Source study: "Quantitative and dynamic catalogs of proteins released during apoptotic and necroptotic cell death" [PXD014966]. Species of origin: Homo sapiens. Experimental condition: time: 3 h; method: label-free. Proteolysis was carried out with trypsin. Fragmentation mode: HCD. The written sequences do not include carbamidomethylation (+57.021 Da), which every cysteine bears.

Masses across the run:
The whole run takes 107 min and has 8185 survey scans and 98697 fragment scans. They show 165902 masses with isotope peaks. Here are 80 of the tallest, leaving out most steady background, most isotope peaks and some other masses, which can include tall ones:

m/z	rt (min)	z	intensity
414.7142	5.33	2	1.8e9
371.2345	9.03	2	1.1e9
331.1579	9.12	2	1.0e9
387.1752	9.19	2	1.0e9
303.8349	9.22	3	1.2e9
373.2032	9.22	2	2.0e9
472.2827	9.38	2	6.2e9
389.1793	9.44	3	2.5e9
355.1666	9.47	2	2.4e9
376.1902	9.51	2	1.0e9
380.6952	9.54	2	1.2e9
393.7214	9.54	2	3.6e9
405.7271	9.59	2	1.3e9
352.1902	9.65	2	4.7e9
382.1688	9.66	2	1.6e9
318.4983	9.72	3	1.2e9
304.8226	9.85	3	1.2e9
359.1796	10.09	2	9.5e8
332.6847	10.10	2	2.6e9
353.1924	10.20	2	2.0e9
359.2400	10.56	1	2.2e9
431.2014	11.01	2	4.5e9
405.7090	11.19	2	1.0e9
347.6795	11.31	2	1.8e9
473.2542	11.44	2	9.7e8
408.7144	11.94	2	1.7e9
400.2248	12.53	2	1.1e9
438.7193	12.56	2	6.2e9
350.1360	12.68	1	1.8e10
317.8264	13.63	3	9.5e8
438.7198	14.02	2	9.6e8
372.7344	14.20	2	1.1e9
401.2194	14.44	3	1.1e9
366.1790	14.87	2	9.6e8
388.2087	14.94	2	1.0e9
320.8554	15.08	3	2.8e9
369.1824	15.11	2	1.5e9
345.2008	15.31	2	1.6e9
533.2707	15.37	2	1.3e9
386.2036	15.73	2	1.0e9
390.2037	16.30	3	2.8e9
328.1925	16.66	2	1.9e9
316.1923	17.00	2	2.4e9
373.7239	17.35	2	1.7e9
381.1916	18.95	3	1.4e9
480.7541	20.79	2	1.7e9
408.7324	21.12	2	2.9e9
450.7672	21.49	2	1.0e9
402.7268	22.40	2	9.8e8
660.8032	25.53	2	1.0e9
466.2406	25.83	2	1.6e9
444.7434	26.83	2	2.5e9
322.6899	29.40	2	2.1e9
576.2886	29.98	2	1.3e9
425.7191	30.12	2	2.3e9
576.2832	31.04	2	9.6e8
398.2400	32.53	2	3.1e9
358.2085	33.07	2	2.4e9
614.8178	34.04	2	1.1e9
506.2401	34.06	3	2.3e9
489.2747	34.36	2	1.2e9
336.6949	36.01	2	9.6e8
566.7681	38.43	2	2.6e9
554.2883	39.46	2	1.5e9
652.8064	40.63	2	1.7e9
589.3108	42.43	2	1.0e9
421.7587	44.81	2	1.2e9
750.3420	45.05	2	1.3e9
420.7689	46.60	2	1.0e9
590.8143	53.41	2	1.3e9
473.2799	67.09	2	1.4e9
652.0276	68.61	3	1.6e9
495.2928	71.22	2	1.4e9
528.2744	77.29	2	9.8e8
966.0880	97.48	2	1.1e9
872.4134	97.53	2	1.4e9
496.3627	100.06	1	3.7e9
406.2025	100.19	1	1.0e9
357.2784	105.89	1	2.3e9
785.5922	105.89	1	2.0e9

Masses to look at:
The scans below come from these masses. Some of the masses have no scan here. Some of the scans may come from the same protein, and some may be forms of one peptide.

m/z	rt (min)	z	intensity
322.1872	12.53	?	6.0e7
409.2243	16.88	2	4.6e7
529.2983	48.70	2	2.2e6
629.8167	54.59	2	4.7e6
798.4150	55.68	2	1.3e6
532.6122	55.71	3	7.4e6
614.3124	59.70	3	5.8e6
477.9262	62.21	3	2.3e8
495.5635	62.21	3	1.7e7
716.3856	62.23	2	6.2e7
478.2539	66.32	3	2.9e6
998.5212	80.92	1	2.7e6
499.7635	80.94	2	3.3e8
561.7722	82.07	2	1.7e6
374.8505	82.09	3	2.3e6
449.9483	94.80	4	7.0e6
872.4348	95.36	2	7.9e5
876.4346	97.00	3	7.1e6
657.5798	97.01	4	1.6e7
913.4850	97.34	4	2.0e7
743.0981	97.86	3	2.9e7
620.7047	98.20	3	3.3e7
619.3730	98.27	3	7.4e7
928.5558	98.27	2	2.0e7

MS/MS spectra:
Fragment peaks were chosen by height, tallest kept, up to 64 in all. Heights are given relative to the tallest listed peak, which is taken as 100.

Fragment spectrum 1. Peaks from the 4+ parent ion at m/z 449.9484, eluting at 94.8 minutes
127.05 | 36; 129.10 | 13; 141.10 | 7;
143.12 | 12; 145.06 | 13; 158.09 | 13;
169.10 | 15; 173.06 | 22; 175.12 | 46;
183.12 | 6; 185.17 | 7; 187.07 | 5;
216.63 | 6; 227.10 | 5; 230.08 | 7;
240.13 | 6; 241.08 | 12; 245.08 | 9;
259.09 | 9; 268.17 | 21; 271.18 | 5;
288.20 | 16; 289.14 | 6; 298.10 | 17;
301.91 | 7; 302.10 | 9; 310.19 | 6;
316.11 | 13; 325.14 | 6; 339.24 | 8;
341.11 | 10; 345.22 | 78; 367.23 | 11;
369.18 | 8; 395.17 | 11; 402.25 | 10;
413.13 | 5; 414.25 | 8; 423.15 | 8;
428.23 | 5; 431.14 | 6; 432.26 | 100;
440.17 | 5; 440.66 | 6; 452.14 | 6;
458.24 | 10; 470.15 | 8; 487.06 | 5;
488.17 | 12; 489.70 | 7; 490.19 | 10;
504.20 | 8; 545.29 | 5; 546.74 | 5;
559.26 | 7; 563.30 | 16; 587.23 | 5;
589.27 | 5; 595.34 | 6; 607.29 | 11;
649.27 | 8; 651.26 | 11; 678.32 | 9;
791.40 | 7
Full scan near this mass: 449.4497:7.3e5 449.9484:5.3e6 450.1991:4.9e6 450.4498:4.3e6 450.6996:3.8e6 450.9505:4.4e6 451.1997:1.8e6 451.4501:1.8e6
Assigned peaks: no ion series assigned
Possible peptides: unassigned

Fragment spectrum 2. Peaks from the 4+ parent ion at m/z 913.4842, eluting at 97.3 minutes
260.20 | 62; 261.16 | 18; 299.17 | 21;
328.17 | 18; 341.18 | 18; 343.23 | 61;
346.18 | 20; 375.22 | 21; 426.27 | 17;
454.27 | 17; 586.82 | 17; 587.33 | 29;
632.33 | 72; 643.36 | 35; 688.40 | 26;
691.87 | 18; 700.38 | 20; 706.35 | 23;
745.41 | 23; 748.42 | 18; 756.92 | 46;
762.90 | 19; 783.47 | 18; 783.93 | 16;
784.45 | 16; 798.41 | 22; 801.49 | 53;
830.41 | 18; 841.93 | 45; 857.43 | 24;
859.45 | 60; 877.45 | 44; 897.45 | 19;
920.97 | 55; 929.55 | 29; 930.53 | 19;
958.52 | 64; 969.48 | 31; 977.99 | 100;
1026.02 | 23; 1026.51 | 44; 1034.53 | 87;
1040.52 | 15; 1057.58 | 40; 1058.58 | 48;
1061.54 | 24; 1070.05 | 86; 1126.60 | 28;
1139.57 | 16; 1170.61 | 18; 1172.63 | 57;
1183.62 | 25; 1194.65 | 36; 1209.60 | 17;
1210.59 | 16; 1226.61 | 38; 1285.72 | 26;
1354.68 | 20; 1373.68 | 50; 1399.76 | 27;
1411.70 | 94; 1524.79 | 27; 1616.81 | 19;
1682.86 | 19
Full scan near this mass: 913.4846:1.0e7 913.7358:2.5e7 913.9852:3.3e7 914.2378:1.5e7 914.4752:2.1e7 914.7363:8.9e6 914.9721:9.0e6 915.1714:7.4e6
Assigned peaks: y2 +LK at 260.20; y3 +D at 375.22; y6 +GAE at 632.33; y7 +I at 745.41; y8 +N at 859.45; y9 +V at 958.52; y11 +HV at 1194.65; y12 +C at 1354.68; y13 +G at 1411.70; y13^2 at 706.35; y14 +I at 1524.79; y14^2 at 762.90; y15^2 +A at 798.41; y16 +S at 1682.86; y16^2 at 841.93; y17^2 +A at 877.45; y18^2 +S at 920.97; y19^2 +N at 977.99; y20^2 +L at 1034.53; y21^2 +A at 1070.05; y22^2 +L at 1126.60; y23^2 +N at 1183.62; b3 +KLT at 343.23; b6 +PFT at 688.40; b7 +I at 801.49; b8 +Q at 929.55; b9 +E at 1058.58; b10 +N at 1172.63; b10^2 at 586.82; b11 +L at 1285.72; b11^2 at 643.36; b12 +N at 1399.76; b12^2 at 700.38; b13^2 +L at 756.92; y19-NH3^2 at 969.48; y20-NH3^2 at 1026.02; y21-NH3^2 at 1061.54; b12-NH3^2 at 691.87; b14-NH3^2 at 783.93; internal NLA at 299.17; internal TPF-H2O at 328.17; internal TPF at 346.18; internal VVNI at 426.27
Possible peptides:
#1 KLTPFTIQENLNLALNSASAIGCHVVNIGAEDLK	confident
Protein: Plastin-2 (LCP1, P13796)

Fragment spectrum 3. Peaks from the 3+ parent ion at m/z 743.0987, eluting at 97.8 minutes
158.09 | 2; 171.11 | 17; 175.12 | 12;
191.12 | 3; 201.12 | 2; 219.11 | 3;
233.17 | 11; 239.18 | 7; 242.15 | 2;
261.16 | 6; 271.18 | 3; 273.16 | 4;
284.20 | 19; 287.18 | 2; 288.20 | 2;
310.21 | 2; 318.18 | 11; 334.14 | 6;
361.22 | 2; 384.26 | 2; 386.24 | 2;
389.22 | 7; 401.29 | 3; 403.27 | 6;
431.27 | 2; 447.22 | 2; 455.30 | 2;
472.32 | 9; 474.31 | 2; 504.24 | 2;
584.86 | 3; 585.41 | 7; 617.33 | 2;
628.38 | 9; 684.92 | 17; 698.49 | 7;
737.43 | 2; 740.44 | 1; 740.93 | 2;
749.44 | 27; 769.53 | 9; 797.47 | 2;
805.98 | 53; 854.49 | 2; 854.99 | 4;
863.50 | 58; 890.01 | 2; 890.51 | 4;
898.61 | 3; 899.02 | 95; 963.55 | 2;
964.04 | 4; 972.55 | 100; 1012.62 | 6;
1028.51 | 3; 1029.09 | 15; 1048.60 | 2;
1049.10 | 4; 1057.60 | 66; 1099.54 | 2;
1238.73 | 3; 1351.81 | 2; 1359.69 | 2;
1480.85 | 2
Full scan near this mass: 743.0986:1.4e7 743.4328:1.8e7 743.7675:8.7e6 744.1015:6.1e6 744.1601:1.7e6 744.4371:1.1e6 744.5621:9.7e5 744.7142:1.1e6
Assigned peaks: y1 +R at 175.12; y2 +L at 288.20; y3 +L at 401.29; y4 +A at 472.32; y5 +I at 585.41; y6 +L at 698.49; y7 +A at 769.53; y9 +NE at 1012.62; y10^2 +R at 584.86; y11^2 +S at 628.38; y12^2 +L at 684.92; y13^2 +E at 749.44; y14^2 +I at 805.98; y15^2 +D at 863.50; y16^2 +A at 899.02; y18^2 +LF at 1029.09; y19^2 +G at 1057.60; b2 +IG at 171.11; b3 +L at 284.20; b4 +F at 431.27; b6 +AD at 617.33; y1-NH3 at 158.09; y2-NH3 at 271.18; y3-NH3 at 384.26; y4-NH3 at 455.30; y11-NH3 at 1238.73; y12-NH3 at 1351.81; y13-NH3 at 1480.85; y13-H2O^2 at 740.44; y13-NH3^2 at 740.93; y14-NH3^2 at 797.47; y15-H2O^2 at 854.49; y15-NH3^2 at 854.99; y16-H2O^2 at 890.01; y16-NH3^2 at 890.51; y17-H2O^2 at 963.55; y17-NH3^2 at 964.04; y19-H2O^2 at 1048.60; a4 at 403.27; precursor-NH3^3 at 737.43; internal FA-CO at 191.12; internal LS at 201.12; internal FA at 219.11; internal LF-CO at 233.17; internal LF at 261.16; internal GLF at 318.18; internal FAD at 334.14; internal GLFA at 389.22; internal LFAD at 447.22; y19-H2O^2 iso1 at 1049.10
Possible peptides:
#1 IGLFADIELSRNEALIALLR	confident
Protein: Plastin-2 (LCP1, P13796)

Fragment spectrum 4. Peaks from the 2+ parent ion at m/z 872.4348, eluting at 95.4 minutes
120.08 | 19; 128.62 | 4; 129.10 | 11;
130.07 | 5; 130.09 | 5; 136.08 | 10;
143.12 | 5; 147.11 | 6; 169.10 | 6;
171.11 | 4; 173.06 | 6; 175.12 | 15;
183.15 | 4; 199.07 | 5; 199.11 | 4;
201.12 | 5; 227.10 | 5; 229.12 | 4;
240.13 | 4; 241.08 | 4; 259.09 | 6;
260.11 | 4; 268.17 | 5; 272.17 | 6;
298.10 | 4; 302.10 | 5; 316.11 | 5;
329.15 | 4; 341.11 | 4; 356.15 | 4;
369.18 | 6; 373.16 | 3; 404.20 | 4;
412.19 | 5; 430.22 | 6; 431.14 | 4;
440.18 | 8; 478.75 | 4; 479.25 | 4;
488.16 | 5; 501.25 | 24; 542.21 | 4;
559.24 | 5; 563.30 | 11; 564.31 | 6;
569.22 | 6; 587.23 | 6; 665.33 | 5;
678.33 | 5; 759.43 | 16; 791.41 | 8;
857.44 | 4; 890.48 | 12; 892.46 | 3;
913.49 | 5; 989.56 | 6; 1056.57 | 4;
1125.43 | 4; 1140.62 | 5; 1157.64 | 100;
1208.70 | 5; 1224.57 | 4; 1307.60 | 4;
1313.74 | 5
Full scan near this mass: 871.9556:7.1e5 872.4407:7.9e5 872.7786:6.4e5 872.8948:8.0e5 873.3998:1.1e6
Assigned peaks: y1 +R at 175.12; y5 at 563.30; y6 +D at 678.33; y7 +I at 791.41; y8 +V at 890.48; y9 +V at 989.56; y11 +PA at 1157.64; y13 +GV at 1313.74; b2 +GD at 173.06; b3 +E at 302.10; b4 +E at 431.14; b5 +G at 488.16; b6 +V at 587.23; y11-NH3 at 1140.62; b6-H2O at 569.22; a6 at 559.24; internal AV-CO at 143.12; internal PA at 169.10; internal AV at 171.11; internal ID-CO at 201.12; internal ID at 229.12; internal EE-H2O at 241.08; internal EE at 259.09; internal VPA at 268.17; internal EEG-H2O at 298.10; internal EEG at 316.11
Possible peptides:
#1 GDEEGVPAVVIDMSGLR	confident
Protein: Plastin-2 (LCP1, P13796)

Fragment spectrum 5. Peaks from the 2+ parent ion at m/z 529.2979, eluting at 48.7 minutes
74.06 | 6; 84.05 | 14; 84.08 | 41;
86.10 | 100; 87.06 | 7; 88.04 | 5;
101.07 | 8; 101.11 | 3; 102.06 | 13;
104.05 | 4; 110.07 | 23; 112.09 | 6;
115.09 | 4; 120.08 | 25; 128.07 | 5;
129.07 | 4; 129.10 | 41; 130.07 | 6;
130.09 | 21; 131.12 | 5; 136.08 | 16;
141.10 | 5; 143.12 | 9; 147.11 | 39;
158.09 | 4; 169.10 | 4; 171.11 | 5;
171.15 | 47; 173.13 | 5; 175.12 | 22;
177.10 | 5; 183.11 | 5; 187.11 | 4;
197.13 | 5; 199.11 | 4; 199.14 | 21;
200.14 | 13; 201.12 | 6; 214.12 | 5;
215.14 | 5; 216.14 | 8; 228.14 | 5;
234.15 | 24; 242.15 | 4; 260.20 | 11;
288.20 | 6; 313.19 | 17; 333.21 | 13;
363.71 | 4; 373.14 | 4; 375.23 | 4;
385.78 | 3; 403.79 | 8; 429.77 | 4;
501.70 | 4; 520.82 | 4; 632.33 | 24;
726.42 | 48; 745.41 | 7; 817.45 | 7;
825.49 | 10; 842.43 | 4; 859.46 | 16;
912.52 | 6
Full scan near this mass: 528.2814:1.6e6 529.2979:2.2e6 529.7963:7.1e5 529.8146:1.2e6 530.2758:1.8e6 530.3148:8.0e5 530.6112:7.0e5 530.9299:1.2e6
Relative to scan 2, this peptide measures about 2593.33 Da lighter. The peaks in common include that scan's y2, y3, y6, y7 and y8.
Assigned peaks: y1 +K at 147.11; y2 +L at 260.20; y3 +D at 375.23; y6 +GAE at 632.33; y7 +I at 745.41; y8 +N at 859.46; b2 +VV at 199.14; b3 +N at 313.19; y1-H2O at 129.10; y1-NH3 at 130.09; y8-NH3 at 842.43; a2 at 171.15; internal IGA at 242.15; internal GAED at 373.14; E-H2O immonium at 84.05; K-NH3 immonium at 84.08; L/I immonium at 86.10; N immonium at 87.06; D immonium at 88.04; K immonium at 101.11; E immonium at 102.06
Possible peptides:
#1 VVNIGAEDLK	confident
Protein: Plastin-2 (LCP1, P13796)

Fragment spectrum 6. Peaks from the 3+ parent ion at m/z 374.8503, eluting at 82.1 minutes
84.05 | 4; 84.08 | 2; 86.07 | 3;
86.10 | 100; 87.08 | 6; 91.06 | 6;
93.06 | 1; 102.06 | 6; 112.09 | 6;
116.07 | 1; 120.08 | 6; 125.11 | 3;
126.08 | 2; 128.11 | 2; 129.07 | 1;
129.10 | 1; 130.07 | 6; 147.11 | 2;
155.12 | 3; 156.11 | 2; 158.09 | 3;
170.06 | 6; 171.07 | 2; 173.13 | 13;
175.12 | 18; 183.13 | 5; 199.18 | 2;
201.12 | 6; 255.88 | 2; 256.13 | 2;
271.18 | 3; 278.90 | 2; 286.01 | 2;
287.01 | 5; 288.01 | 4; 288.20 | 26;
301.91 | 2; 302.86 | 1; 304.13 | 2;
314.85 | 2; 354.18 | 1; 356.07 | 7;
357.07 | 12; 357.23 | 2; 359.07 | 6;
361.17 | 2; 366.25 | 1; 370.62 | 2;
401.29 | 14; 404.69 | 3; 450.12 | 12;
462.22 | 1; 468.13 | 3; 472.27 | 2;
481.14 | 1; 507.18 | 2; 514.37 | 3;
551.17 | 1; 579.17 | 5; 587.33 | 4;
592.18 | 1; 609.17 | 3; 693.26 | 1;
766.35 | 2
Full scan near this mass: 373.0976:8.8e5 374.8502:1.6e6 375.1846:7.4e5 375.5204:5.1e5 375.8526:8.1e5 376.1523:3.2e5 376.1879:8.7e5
Assigned peaks: y1 +R at 175.12; y2 +L at 288.20; y3 +L at 401.29; y4 +L at 514.37; b2 +LS at 201.12; b5 +PE[Cation:Fe]E at 609.17; y1-NH3 at 158.09; y2-NH3 at 271.18; a2 at 173.13; E-H2O immonium at 84.05; L/I immonium at 86.10; E immonium at 102.06; R-NH3 immonium at 112.09
Possible peptides:
#1 LSPEELLLR and an iron(III) ion in place of three protons (+52.911 Da), position not fixed by the fragments	fairly confident
Protein: Plastin-2 (LCP1, P13796) (or a close relative)

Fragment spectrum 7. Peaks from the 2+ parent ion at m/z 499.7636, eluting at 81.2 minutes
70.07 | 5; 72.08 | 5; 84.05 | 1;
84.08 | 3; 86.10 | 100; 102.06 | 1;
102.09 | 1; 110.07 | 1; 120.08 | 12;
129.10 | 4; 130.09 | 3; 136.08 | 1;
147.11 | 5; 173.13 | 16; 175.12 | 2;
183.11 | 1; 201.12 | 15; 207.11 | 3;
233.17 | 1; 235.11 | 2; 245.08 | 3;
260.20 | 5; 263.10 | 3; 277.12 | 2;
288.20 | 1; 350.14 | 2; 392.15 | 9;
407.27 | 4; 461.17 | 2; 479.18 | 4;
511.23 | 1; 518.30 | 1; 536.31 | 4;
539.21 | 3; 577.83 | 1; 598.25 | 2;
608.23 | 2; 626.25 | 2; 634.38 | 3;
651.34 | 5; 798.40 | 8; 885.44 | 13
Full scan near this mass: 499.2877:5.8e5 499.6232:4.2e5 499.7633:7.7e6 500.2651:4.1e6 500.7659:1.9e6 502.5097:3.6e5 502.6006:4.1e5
Assigned peaks: y1 +K at 147.11; y2 +I at 260.20; y3 +F at 407.27; y4 +E at 536.31; y5 +D at 651.34; y6 +F at 798.40; y7 +S at 885.44; b2 +IS at 201.12; y1-H2O at 129.10; y1-NH3 at 130.09; y4-H2O at 518.30; b2-H2O at 183.11; a2 at 173.13; internal SF-CO at 207.11; internal SF at 235.11; internal DE at 245.08; internal FD at 263.10; internal EF at 277.12; internal SFD at 350.14; internal FDE at 392.15; internal SFDE at 479.18; internal FDEF at 539.21; E-H2O immonium at 84.05; K-NH3 immonium at 84.08; L/I immonium at 86.10; E immonium at 102.06; F immonium at 120.08
Possible peptides:
#1 ISFDEFIK	confident
Protein: Plastin-2 (LCP1, P13796)

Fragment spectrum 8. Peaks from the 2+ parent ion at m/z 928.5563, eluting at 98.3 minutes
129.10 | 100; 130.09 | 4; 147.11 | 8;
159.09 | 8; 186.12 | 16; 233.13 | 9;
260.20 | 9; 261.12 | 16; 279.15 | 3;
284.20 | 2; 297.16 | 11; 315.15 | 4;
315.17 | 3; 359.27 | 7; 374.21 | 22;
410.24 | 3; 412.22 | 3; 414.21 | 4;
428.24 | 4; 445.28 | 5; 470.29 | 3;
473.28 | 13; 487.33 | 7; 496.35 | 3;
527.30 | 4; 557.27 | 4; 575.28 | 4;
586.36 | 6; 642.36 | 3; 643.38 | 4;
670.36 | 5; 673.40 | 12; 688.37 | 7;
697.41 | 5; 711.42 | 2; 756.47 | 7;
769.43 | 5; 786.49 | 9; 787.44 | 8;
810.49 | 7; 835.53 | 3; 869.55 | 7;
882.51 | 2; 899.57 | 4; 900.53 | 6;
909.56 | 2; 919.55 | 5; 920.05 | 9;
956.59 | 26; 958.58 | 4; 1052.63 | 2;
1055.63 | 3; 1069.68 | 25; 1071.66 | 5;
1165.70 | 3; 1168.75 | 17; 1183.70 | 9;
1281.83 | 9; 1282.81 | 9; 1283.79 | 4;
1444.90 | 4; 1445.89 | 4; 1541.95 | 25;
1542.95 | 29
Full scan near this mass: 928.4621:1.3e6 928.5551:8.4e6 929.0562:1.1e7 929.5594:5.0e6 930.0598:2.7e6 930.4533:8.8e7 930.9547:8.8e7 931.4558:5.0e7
Assigned peaks: y1 +K at 147.11; y2 +I at 260.20; y3 +V at 359.27; y4 +Q at 487.33; y5 +W at 673.40; y6 +L at 786.49; y7 +L at 899.57; y8 +G at 956.59; y9 +L at 1069.68; y10 +V at 1168.75; y11 +L at 1281.83; y12 +Y at 1444.90; y13 +P at 1541.95; y14^2 +K at 835.53; b3 +EGK at 315.17; b4 +P at 412.22; b5 +Y at 575.28; b6 +L at 688.37; b7 +V at 787.44; b11 at 1183.70; y1-H2O at 129.10; y1-NH3 at 130.09; b3-H2O at 297.16; b5-H2O at 557.27; b6-H2O at 670.36; b7-H2O at 769.43; b8-H2O at 882.51; b10-H2O at 1052.63; b10-NH3^2 at 527.30; b11-H2O at 1165.70; precursor-H2O^2 at 919.55; internal GK at 186.12; internal PY-CO at 233.13; internal PY at 261.12; internal LGL at 284.20; internal WQ at 315.15; internal PYL at 374.21; internal WQV at 414.21; internal PYLV at 473.28; internal PYLVL at 586.36; internal PYLVLG at 643.38; W immonium at 159.09; precursor-H2O^2 iso1 at 920.05; y12 iso1 at 1445.89; y13 iso1 at 1542.95
Possible peptides:
#1 EGKPYLVLGLLWQVIK	confident
Protein: Plastin-2 (LCP1, P13796)

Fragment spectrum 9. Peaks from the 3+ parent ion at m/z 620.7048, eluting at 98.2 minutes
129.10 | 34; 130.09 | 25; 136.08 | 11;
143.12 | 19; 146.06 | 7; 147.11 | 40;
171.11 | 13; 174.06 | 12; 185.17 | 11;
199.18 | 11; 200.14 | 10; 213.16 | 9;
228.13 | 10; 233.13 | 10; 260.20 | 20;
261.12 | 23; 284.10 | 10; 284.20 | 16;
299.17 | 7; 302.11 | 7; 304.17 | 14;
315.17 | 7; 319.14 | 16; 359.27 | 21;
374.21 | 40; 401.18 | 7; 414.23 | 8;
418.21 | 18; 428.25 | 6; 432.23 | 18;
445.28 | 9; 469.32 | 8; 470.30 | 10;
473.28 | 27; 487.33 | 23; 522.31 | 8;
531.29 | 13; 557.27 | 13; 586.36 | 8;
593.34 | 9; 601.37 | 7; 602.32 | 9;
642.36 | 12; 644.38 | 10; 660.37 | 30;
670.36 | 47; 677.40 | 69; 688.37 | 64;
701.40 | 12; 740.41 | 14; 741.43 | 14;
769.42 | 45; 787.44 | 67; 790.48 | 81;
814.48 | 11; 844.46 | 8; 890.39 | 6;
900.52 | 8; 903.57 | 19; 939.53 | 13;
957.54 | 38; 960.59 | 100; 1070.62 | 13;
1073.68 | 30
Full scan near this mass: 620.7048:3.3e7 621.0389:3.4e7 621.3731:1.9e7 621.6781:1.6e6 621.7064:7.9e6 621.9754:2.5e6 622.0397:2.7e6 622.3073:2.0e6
Against scan 8, this peptide measures about 3.99 Da heavier. Shared peaks include that scan's b3, b6, b7, y1, y2, y3 and y4. Moved by the same mass: that scan's y5 to 677.40, y6 to 790.48, y7 to 903.57, y8 to 960.59, y9 to 1073.68.
Assigned peaks: y1 +K at 147.11; y2 +I at 260.20; y3 +V at 359.27; y4 +Q at 487.33; y5 +W[Trp->Kynurenin] at 677.40; y6 +L at 790.48; y7 +L at 903.57; y8 +G at 960.59; y9 +L at 1073.68; b3 +EGK at 315.17; b6 +PYL at 688.37; b7 +V at 787.44; b8 +L at 900.52; b9 +G at 957.54; b10 +L at 1070.62; y1-H2O at 129.10; y1-NH3 at 130.09; y4-H2O at 469.32; y4-NH3 at 470.30; y5-NH3 at 660.37; b5-H2O at 557.27; b6-H2O at 670.36; b7-H2O at 769.42; b9-H2O at 939.53; internal LG-CO at 143.12; internal LG at 171.11; internal LV-CO at 185.17; internal QV-CO at 200.14; internal LV at 213.16; internal QV at 228.13; internal PY-CO at 233.13; internal PY at 261.12; internal LGL at 284.20; internal LW[Trp->Kynurenin] at 304.17; internal W[Trp->Kynurenin]Q at 319.14; internal PYL at 374.21; internal W[Trp->Kynurenin]QV at 418.21; internal LW[Trp->Kynurenin]Q at 432.23; internal PYLV at 473.28; internal LW[Trp->Kynurenin]QV at 531.29; internal PYLVL at 586.36; Y immonium at 136.08
Possible peptides:
#1 EGKPYLVLGLLW[Trp->Kynurenin]QVIK	fairly confident
Protein: Plastin-2 (LCP1, P13796)

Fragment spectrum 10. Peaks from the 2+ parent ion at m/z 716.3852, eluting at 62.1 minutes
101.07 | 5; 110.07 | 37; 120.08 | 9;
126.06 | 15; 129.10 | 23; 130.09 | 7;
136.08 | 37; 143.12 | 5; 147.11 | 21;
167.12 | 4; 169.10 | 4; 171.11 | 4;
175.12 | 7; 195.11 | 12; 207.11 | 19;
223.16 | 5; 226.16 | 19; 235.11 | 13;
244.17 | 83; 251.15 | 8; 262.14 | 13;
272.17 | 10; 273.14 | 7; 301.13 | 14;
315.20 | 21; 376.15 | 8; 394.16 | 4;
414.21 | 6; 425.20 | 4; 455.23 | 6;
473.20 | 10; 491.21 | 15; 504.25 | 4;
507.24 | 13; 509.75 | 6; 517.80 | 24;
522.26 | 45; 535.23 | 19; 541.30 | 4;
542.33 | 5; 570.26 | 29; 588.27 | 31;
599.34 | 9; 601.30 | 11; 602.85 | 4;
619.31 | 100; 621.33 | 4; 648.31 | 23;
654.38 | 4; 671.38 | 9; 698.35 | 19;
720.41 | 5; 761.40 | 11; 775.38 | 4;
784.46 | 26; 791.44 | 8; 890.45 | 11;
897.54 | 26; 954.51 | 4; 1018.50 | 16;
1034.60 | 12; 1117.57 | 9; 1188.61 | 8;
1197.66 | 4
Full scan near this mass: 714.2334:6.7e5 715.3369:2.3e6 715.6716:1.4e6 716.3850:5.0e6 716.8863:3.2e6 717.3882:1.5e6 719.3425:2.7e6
Assigned peaks: y1 +K at 147.11; y2 +P at 244.17; y3 +A at 315.20; y5 +QV at 542.33; y6 +E at 671.38; y7 +L at 784.46; y8 +L at 897.54; y9 +H at 1034.60; y9^2 at 517.80; y10 +Y at 1197.66; y10^2 at 599.34; b2 +AY at 235.11; b4 +YH at 535.23; b5 +L at 648.31; b6 +L at 761.40; b7 +E at 890.45; b8 +Q at 1018.50; b8^2 at 509.75; b9 +V at 1117.57; b10 +A at 1188.61; y1-H2O at 129.10; y1-NH3 at 130.09; y2-H2O at 226.16; a2 at 207.11; a4 at 507.24; internal VA-CO at 143.12; internal AP at 169.10; internal VA at 171.11; internal HL-CO at 223.16; internal HL at 251.15; internal YH-CO at 273.14; internal YH at 301.13; internal YHL at 414.21; Q immonium at 101.07; H immonium at 110.07; Y immonium at 136.08
Possible peptides:
#1 AYYHLLEQVAPK	confident
Protein: Plastin-2 (LCP1, P13796)

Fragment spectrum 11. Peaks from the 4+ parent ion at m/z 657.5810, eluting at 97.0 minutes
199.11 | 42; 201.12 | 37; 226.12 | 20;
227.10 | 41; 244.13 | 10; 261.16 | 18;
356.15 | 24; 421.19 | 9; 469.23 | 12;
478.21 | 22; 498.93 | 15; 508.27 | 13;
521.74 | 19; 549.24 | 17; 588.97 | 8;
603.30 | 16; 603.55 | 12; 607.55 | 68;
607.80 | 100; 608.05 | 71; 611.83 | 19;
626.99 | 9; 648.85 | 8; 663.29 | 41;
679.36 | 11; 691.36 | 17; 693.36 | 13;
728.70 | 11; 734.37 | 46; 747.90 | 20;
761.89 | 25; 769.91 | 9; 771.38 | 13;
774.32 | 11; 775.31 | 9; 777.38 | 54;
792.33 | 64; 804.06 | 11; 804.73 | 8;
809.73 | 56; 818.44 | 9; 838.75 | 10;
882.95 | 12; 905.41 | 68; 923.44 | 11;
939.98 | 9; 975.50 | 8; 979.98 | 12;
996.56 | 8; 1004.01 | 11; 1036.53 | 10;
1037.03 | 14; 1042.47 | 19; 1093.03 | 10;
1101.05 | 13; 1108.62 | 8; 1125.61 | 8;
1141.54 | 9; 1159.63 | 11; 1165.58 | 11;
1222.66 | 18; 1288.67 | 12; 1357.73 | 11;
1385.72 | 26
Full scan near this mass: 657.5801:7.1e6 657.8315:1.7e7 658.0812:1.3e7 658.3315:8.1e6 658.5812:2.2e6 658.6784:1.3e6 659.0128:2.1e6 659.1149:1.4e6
Assigned peaks: y2 +NK at 261.16; y3 +C at 421.19; y4 +G at 478.21; y5 +A at 549.24; y6 +N at 663.29; y7 +E at 792.33; y8 +L at 905.41; y9 +H at 1042.47; y9^2 at 521.74; y15^2 at 923.44; y16^2 +L at 979.98; y17^2 +L at 1036.53; y17^3 at 691.36; y18^2 +E at 1101.05; y18^3 at 734.37; y19^3 +E at 777.38; y20^3 +P at 809.73; y20^4 at 607.55; y21^3 +S at 838.75; b2 +LS at 201.12; y2-NH3 at 244.13; y7-H2O at 774.32; y7-NH3 at 775.31; internal PE-CO at 199.11; internal PE at 227.10; internal PEE at 356.15; internal PEEL at 469.23; y20^4 iso1 at 607.80; y20^4 iso2 at 608.05; y17^2 iso1 at 1037.03
Possible peptides:
#1 LSPEELLLRWANYHLENAGCNK	confident
Protein: Plastin-2 (LCP1, P13796)

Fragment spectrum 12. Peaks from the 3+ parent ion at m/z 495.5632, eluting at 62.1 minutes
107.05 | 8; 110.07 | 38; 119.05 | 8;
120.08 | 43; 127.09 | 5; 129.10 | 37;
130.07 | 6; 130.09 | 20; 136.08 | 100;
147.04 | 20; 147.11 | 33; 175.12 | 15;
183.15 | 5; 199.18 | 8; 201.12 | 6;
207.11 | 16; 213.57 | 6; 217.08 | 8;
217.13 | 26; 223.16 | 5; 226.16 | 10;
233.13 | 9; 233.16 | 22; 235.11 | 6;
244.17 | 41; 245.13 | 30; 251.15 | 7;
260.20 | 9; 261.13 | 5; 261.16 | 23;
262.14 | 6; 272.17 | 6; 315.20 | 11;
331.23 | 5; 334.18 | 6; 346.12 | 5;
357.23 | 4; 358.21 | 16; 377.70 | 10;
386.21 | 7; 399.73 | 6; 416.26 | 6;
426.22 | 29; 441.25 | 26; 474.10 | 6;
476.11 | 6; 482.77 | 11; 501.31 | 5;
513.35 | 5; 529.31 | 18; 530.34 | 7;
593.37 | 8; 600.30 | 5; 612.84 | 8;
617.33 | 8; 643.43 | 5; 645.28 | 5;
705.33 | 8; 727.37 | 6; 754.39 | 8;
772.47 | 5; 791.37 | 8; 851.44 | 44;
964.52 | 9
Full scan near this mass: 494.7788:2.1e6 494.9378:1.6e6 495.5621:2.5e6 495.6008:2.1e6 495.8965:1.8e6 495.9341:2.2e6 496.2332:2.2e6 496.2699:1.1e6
Assigned peaks: y1 +K at 147.11; y2 +P at 244.17; y3 +A at 315.20; y1-H2O at 129.10; y1-NH3 at 130.09; y2-H2O at 226.16; a2 at 207.11; H immonium at 110.07; Y immonium at 136.08
Possible peptides:
#1 AYYHLLEQVAPK plus an iron(III) ion in place of three protons (+52.911 Da), site not determined	tentative
Protein: Plastin-2 (LCP1, P13796), if the peptide is right

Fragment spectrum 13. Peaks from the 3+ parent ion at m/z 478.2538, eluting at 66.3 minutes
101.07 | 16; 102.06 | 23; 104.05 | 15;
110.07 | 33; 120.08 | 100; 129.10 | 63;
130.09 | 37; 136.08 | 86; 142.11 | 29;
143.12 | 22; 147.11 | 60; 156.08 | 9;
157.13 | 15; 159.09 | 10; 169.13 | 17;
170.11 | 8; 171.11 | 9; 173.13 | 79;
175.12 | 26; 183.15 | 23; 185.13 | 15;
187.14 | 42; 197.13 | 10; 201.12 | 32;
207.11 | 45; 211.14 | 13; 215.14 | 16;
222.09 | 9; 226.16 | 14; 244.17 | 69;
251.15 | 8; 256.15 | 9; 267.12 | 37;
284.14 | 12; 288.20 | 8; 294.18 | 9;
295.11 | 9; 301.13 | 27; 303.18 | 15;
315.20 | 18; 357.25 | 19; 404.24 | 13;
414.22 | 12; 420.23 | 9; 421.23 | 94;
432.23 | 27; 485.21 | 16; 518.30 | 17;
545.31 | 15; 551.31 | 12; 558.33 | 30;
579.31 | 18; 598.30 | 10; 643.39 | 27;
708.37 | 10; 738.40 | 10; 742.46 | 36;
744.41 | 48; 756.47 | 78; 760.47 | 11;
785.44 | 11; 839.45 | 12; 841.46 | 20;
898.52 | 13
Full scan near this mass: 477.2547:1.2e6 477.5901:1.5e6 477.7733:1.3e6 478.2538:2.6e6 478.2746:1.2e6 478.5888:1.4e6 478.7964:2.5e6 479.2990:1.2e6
Against scan 10, the neutral mass is about 0.98 Da heavier. Shared peaks include scan 10's y1, y2 and y3. Moved by the same mass, divided by the ion's charge: that scan's y7 to 785.44, y8 to 898.52, y9^2 to 518.30.
Assigned peaks: y1 +K at 147.11; y2 +P at 244.17; y3 +A at 315.20; y7 at 785.44; y8 +L at 898.52; y9^2 +H at 518.30; y1-H2O at 129.10; y1-NH3 at 130.09; y2-H2O at 226.16; a2 at 207.11; internal YHL at 414.22; E immonium at 102.06; H immonium at 110.07; Y immonium at 136.08
Possible peptides:
#1 AYYHLLEQ[Deamidated]VAPK	fairly confident
Protein: Plastin-2 (LCP1, P13796)

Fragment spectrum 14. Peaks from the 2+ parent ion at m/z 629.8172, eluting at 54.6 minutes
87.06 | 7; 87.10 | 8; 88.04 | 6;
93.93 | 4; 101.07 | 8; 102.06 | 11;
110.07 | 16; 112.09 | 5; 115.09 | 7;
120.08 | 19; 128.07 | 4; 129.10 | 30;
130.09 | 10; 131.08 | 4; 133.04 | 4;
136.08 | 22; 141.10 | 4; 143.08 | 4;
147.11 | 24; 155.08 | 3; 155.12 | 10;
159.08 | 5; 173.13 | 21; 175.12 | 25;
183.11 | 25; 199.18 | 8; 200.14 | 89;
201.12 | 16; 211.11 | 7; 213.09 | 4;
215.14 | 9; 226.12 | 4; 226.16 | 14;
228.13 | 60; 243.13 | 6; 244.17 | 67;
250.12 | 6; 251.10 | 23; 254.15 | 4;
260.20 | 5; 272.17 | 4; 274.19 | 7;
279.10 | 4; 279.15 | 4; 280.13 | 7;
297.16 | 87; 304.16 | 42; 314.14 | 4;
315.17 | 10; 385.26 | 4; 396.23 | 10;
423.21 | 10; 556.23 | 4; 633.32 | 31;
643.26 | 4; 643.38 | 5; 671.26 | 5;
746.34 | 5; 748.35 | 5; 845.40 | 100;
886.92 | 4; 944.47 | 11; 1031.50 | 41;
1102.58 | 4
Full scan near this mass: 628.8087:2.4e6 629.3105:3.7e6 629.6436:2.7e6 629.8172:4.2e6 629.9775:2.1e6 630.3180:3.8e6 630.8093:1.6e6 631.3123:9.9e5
Assigned peaks: y1 +R at 175.12; y2 +E at 304.16; y5 +TID at 633.32; y6 +D at 748.35; y7 +P at 845.40; y7^2 at 423.21; y8 +V at 944.47; y9 +S at 1031.50; b2 +NL at 228.13; b3 +S at 315.17; b2-NH3 at 211.11; b3-H2O at 297.16; b4-H2O at 396.23; a1 at 87.06; a2 at 200.14; internal LS-CO at 173.13; internal LS-H2O at 183.11; internal LS at 201.12; internal PD at 213.09; internal TI at 215.14; internal PDT at 314.14; D immonium at 88.04; E immonium at 102.06; R-NH3 immonium at 112.09
Possible peptides:
#1 NLSVPDTIDER	confident
Protein: Plastin-2 (LCP1, P13796) (or a close relative)

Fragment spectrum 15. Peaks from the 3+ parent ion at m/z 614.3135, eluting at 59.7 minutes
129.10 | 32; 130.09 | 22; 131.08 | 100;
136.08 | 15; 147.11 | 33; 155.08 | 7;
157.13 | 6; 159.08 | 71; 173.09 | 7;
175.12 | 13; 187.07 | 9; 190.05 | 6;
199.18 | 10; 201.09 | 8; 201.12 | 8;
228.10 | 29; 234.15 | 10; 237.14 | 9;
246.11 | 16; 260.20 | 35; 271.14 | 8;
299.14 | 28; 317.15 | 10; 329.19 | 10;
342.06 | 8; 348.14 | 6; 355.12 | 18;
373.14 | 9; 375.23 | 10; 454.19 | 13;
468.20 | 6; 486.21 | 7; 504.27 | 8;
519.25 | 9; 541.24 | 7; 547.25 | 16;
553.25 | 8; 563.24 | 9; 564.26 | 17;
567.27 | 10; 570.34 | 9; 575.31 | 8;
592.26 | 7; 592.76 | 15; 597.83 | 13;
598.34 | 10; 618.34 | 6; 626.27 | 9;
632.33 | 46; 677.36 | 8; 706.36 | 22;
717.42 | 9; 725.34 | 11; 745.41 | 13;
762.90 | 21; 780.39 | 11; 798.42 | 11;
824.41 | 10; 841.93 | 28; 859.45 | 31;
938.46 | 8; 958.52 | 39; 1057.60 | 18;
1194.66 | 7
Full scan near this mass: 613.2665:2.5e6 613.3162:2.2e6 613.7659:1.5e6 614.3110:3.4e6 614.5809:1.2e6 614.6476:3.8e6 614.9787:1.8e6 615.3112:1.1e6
Against scan 5, this peptide measures about 783.34 Da heavier. Shared peaks include scan 5's y1, y2, y3, y6, y7 and y8.
Assigned peaks: y1 +K at 147.11; y2 +L at 260.20; y3 +D at 375.23; y4 +E at 504.27; y5 +A at 575.31; y6 +G at 632.33; y7 +I at 745.41; y8 +N at 859.45; y9 +V at 958.52; y10 +V at 1057.60; y11 +H at 1194.66; y11^2 at 597.83; y13^2 +GC at 706.36; y14^2 +I at 762.90; y15^2 +A at 798.42; y16^2 +S at 841.93; b2 +SA at 159.08; b3 +S at 246.11; b4 +A at 317.15; y1-H2O at 129.10; y1-NH3 at 130.09; b3-H2O at 228.10; b4-H2O at 299.14; b15-NH3^2 at 725.34; a2 at 131.08; internal AE-CO at 173.09; internal AE at 201.09; internal HV at 237.14; internal GCH at 355.12; internal GAED at 373.14; internal GCHV at 454.19; internal IGCH at 468.20
Possible peptides:
#1 SASAIGCHVVNIGAEDLK	confident
Protein: Plastin-2 (LCP1, P13796)

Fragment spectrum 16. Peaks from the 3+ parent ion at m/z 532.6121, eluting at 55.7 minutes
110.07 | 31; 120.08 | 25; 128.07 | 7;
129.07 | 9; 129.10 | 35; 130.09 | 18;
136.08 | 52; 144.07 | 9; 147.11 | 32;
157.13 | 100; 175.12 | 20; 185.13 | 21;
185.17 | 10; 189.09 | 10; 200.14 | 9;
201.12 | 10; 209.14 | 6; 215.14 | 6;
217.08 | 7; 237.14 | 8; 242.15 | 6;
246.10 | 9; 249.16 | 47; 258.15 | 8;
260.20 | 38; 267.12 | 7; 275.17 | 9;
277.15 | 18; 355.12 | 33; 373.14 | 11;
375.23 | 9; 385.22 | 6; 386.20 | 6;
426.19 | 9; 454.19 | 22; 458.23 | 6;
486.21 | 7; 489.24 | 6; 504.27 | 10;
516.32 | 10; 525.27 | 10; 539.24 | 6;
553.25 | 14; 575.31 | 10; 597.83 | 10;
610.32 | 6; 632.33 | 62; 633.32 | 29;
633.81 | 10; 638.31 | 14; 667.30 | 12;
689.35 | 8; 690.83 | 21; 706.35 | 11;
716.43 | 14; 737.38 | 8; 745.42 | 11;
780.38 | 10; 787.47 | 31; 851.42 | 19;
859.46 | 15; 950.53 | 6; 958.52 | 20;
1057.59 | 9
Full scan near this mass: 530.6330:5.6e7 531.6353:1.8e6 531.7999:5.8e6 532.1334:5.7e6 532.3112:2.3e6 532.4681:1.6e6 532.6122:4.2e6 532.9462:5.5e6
Relative to scan 15, the neutral mass is about 245.10 Da lighter. The peaks in common include that scan's y5, y6, y7, y8, y9, y10, y11^2 and y13^2.
Assigned peaks: y1 +K at 147.11; y2 +L at 260.20; y3 +D at 375.23; y4 +E at 504.27; y5 +A at 575.31; y6 +G at 632.33; y7 +I at 745.42; y8 +N at 859.46; y9 +V at 958.52; y10 +V at 1057.59; y11^2 +H at 597.83; y13^2 +GC at 706.35; b2 +AI at 185.13; b3 +G at 242.15; b5 +CH at 539.24; b6 +V at 638.31; b7 +V at 737.38; b8 +N at 851.42; y1-H2O at 129.10; y1-NH3 at 130.09; a2 at 157.13; a6 at 610.32; internal GA at 129.07; internal HV-CO at 209.14; internal HV at 237.14; internal GCH at 355.12; internal GAED at 373.14; internal GCHV at 454.19; H immonium at 110.07
Possible peptides:
#1 AIGCHVVNIGAEDLK	confident
Protein: Plastin-2 (LCP1, P13796)

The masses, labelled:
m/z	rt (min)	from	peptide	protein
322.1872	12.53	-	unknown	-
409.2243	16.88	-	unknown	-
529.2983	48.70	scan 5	VVNIGAEDLK	LCP1
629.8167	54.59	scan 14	NLSVPDTIDER	LCP1 (or a close relative)
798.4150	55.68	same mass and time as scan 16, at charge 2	AIGCHVVNIGAEDLK	LCP1
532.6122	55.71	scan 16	AIGCHVVNIGAEDLK	LCP1
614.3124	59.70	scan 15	SASAIGCHVVNIGAEDLK	LCP1
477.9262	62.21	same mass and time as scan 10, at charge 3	AYYHLLEQVAPK	LCP1
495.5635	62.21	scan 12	AYYHLLEQVAPK with an iron(III) ion in place of three protons (+52.911 Da) (unlocalised) (only a guess)	LCP1, if the peptide is right
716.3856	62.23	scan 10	AYYHLLEQVAPK	LCP1
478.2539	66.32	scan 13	AYYHLLEQ[Deamidated]VAPK	LCP1
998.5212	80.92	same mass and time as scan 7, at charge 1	ISFDEFIK	LCP1
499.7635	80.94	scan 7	ISFDEFIK	LCP1
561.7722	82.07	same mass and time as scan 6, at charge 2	LSPEELLLR + an iron(III) ion in place of three protons (+52.911 Da) (site open)	LCP1 (or a close relative)
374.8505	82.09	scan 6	LSPEELLLR with an iron(III) ion in place of three protons (+52.911 Da); the site is not settled	LCP1 (or a close relative)
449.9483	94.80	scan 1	unknown	-
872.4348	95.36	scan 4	GDEEGVPAVVIDMSGLR	LCP1
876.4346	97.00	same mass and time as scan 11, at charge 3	LSPEELLLRWANYHLENAGCNK	LCP1
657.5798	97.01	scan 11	LSPEELLLRWANYHLENAGCNK	LCP1
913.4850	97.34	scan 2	KLTPFTIQENLNLALNSASAIGCHVVNIGAEDLK	LCP1
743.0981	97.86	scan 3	IGLFADIELSRNEALIALLR	LCP1
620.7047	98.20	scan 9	EGKPYLVLGLLW[Trp->Kynurenin]QVIK	LCP1
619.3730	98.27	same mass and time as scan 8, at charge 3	EGKPYLVLGLLWQVIK	LCP1
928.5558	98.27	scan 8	EGKPYLVLGLLWQVIK	LCP1

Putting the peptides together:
- Scans 2, 3, 4, 5, 6, 7, 8, 9, 10, 11, 13, 14, 15 and 16: 12 peptides of Plastin-2 (LCP1, P13796). These scans cover residues 69-76, 168-178, 184-253, 264-285 and 298-326 of its 627 residues. 2 of the peptides could also come from a close relative. Scan 12 may belong here too.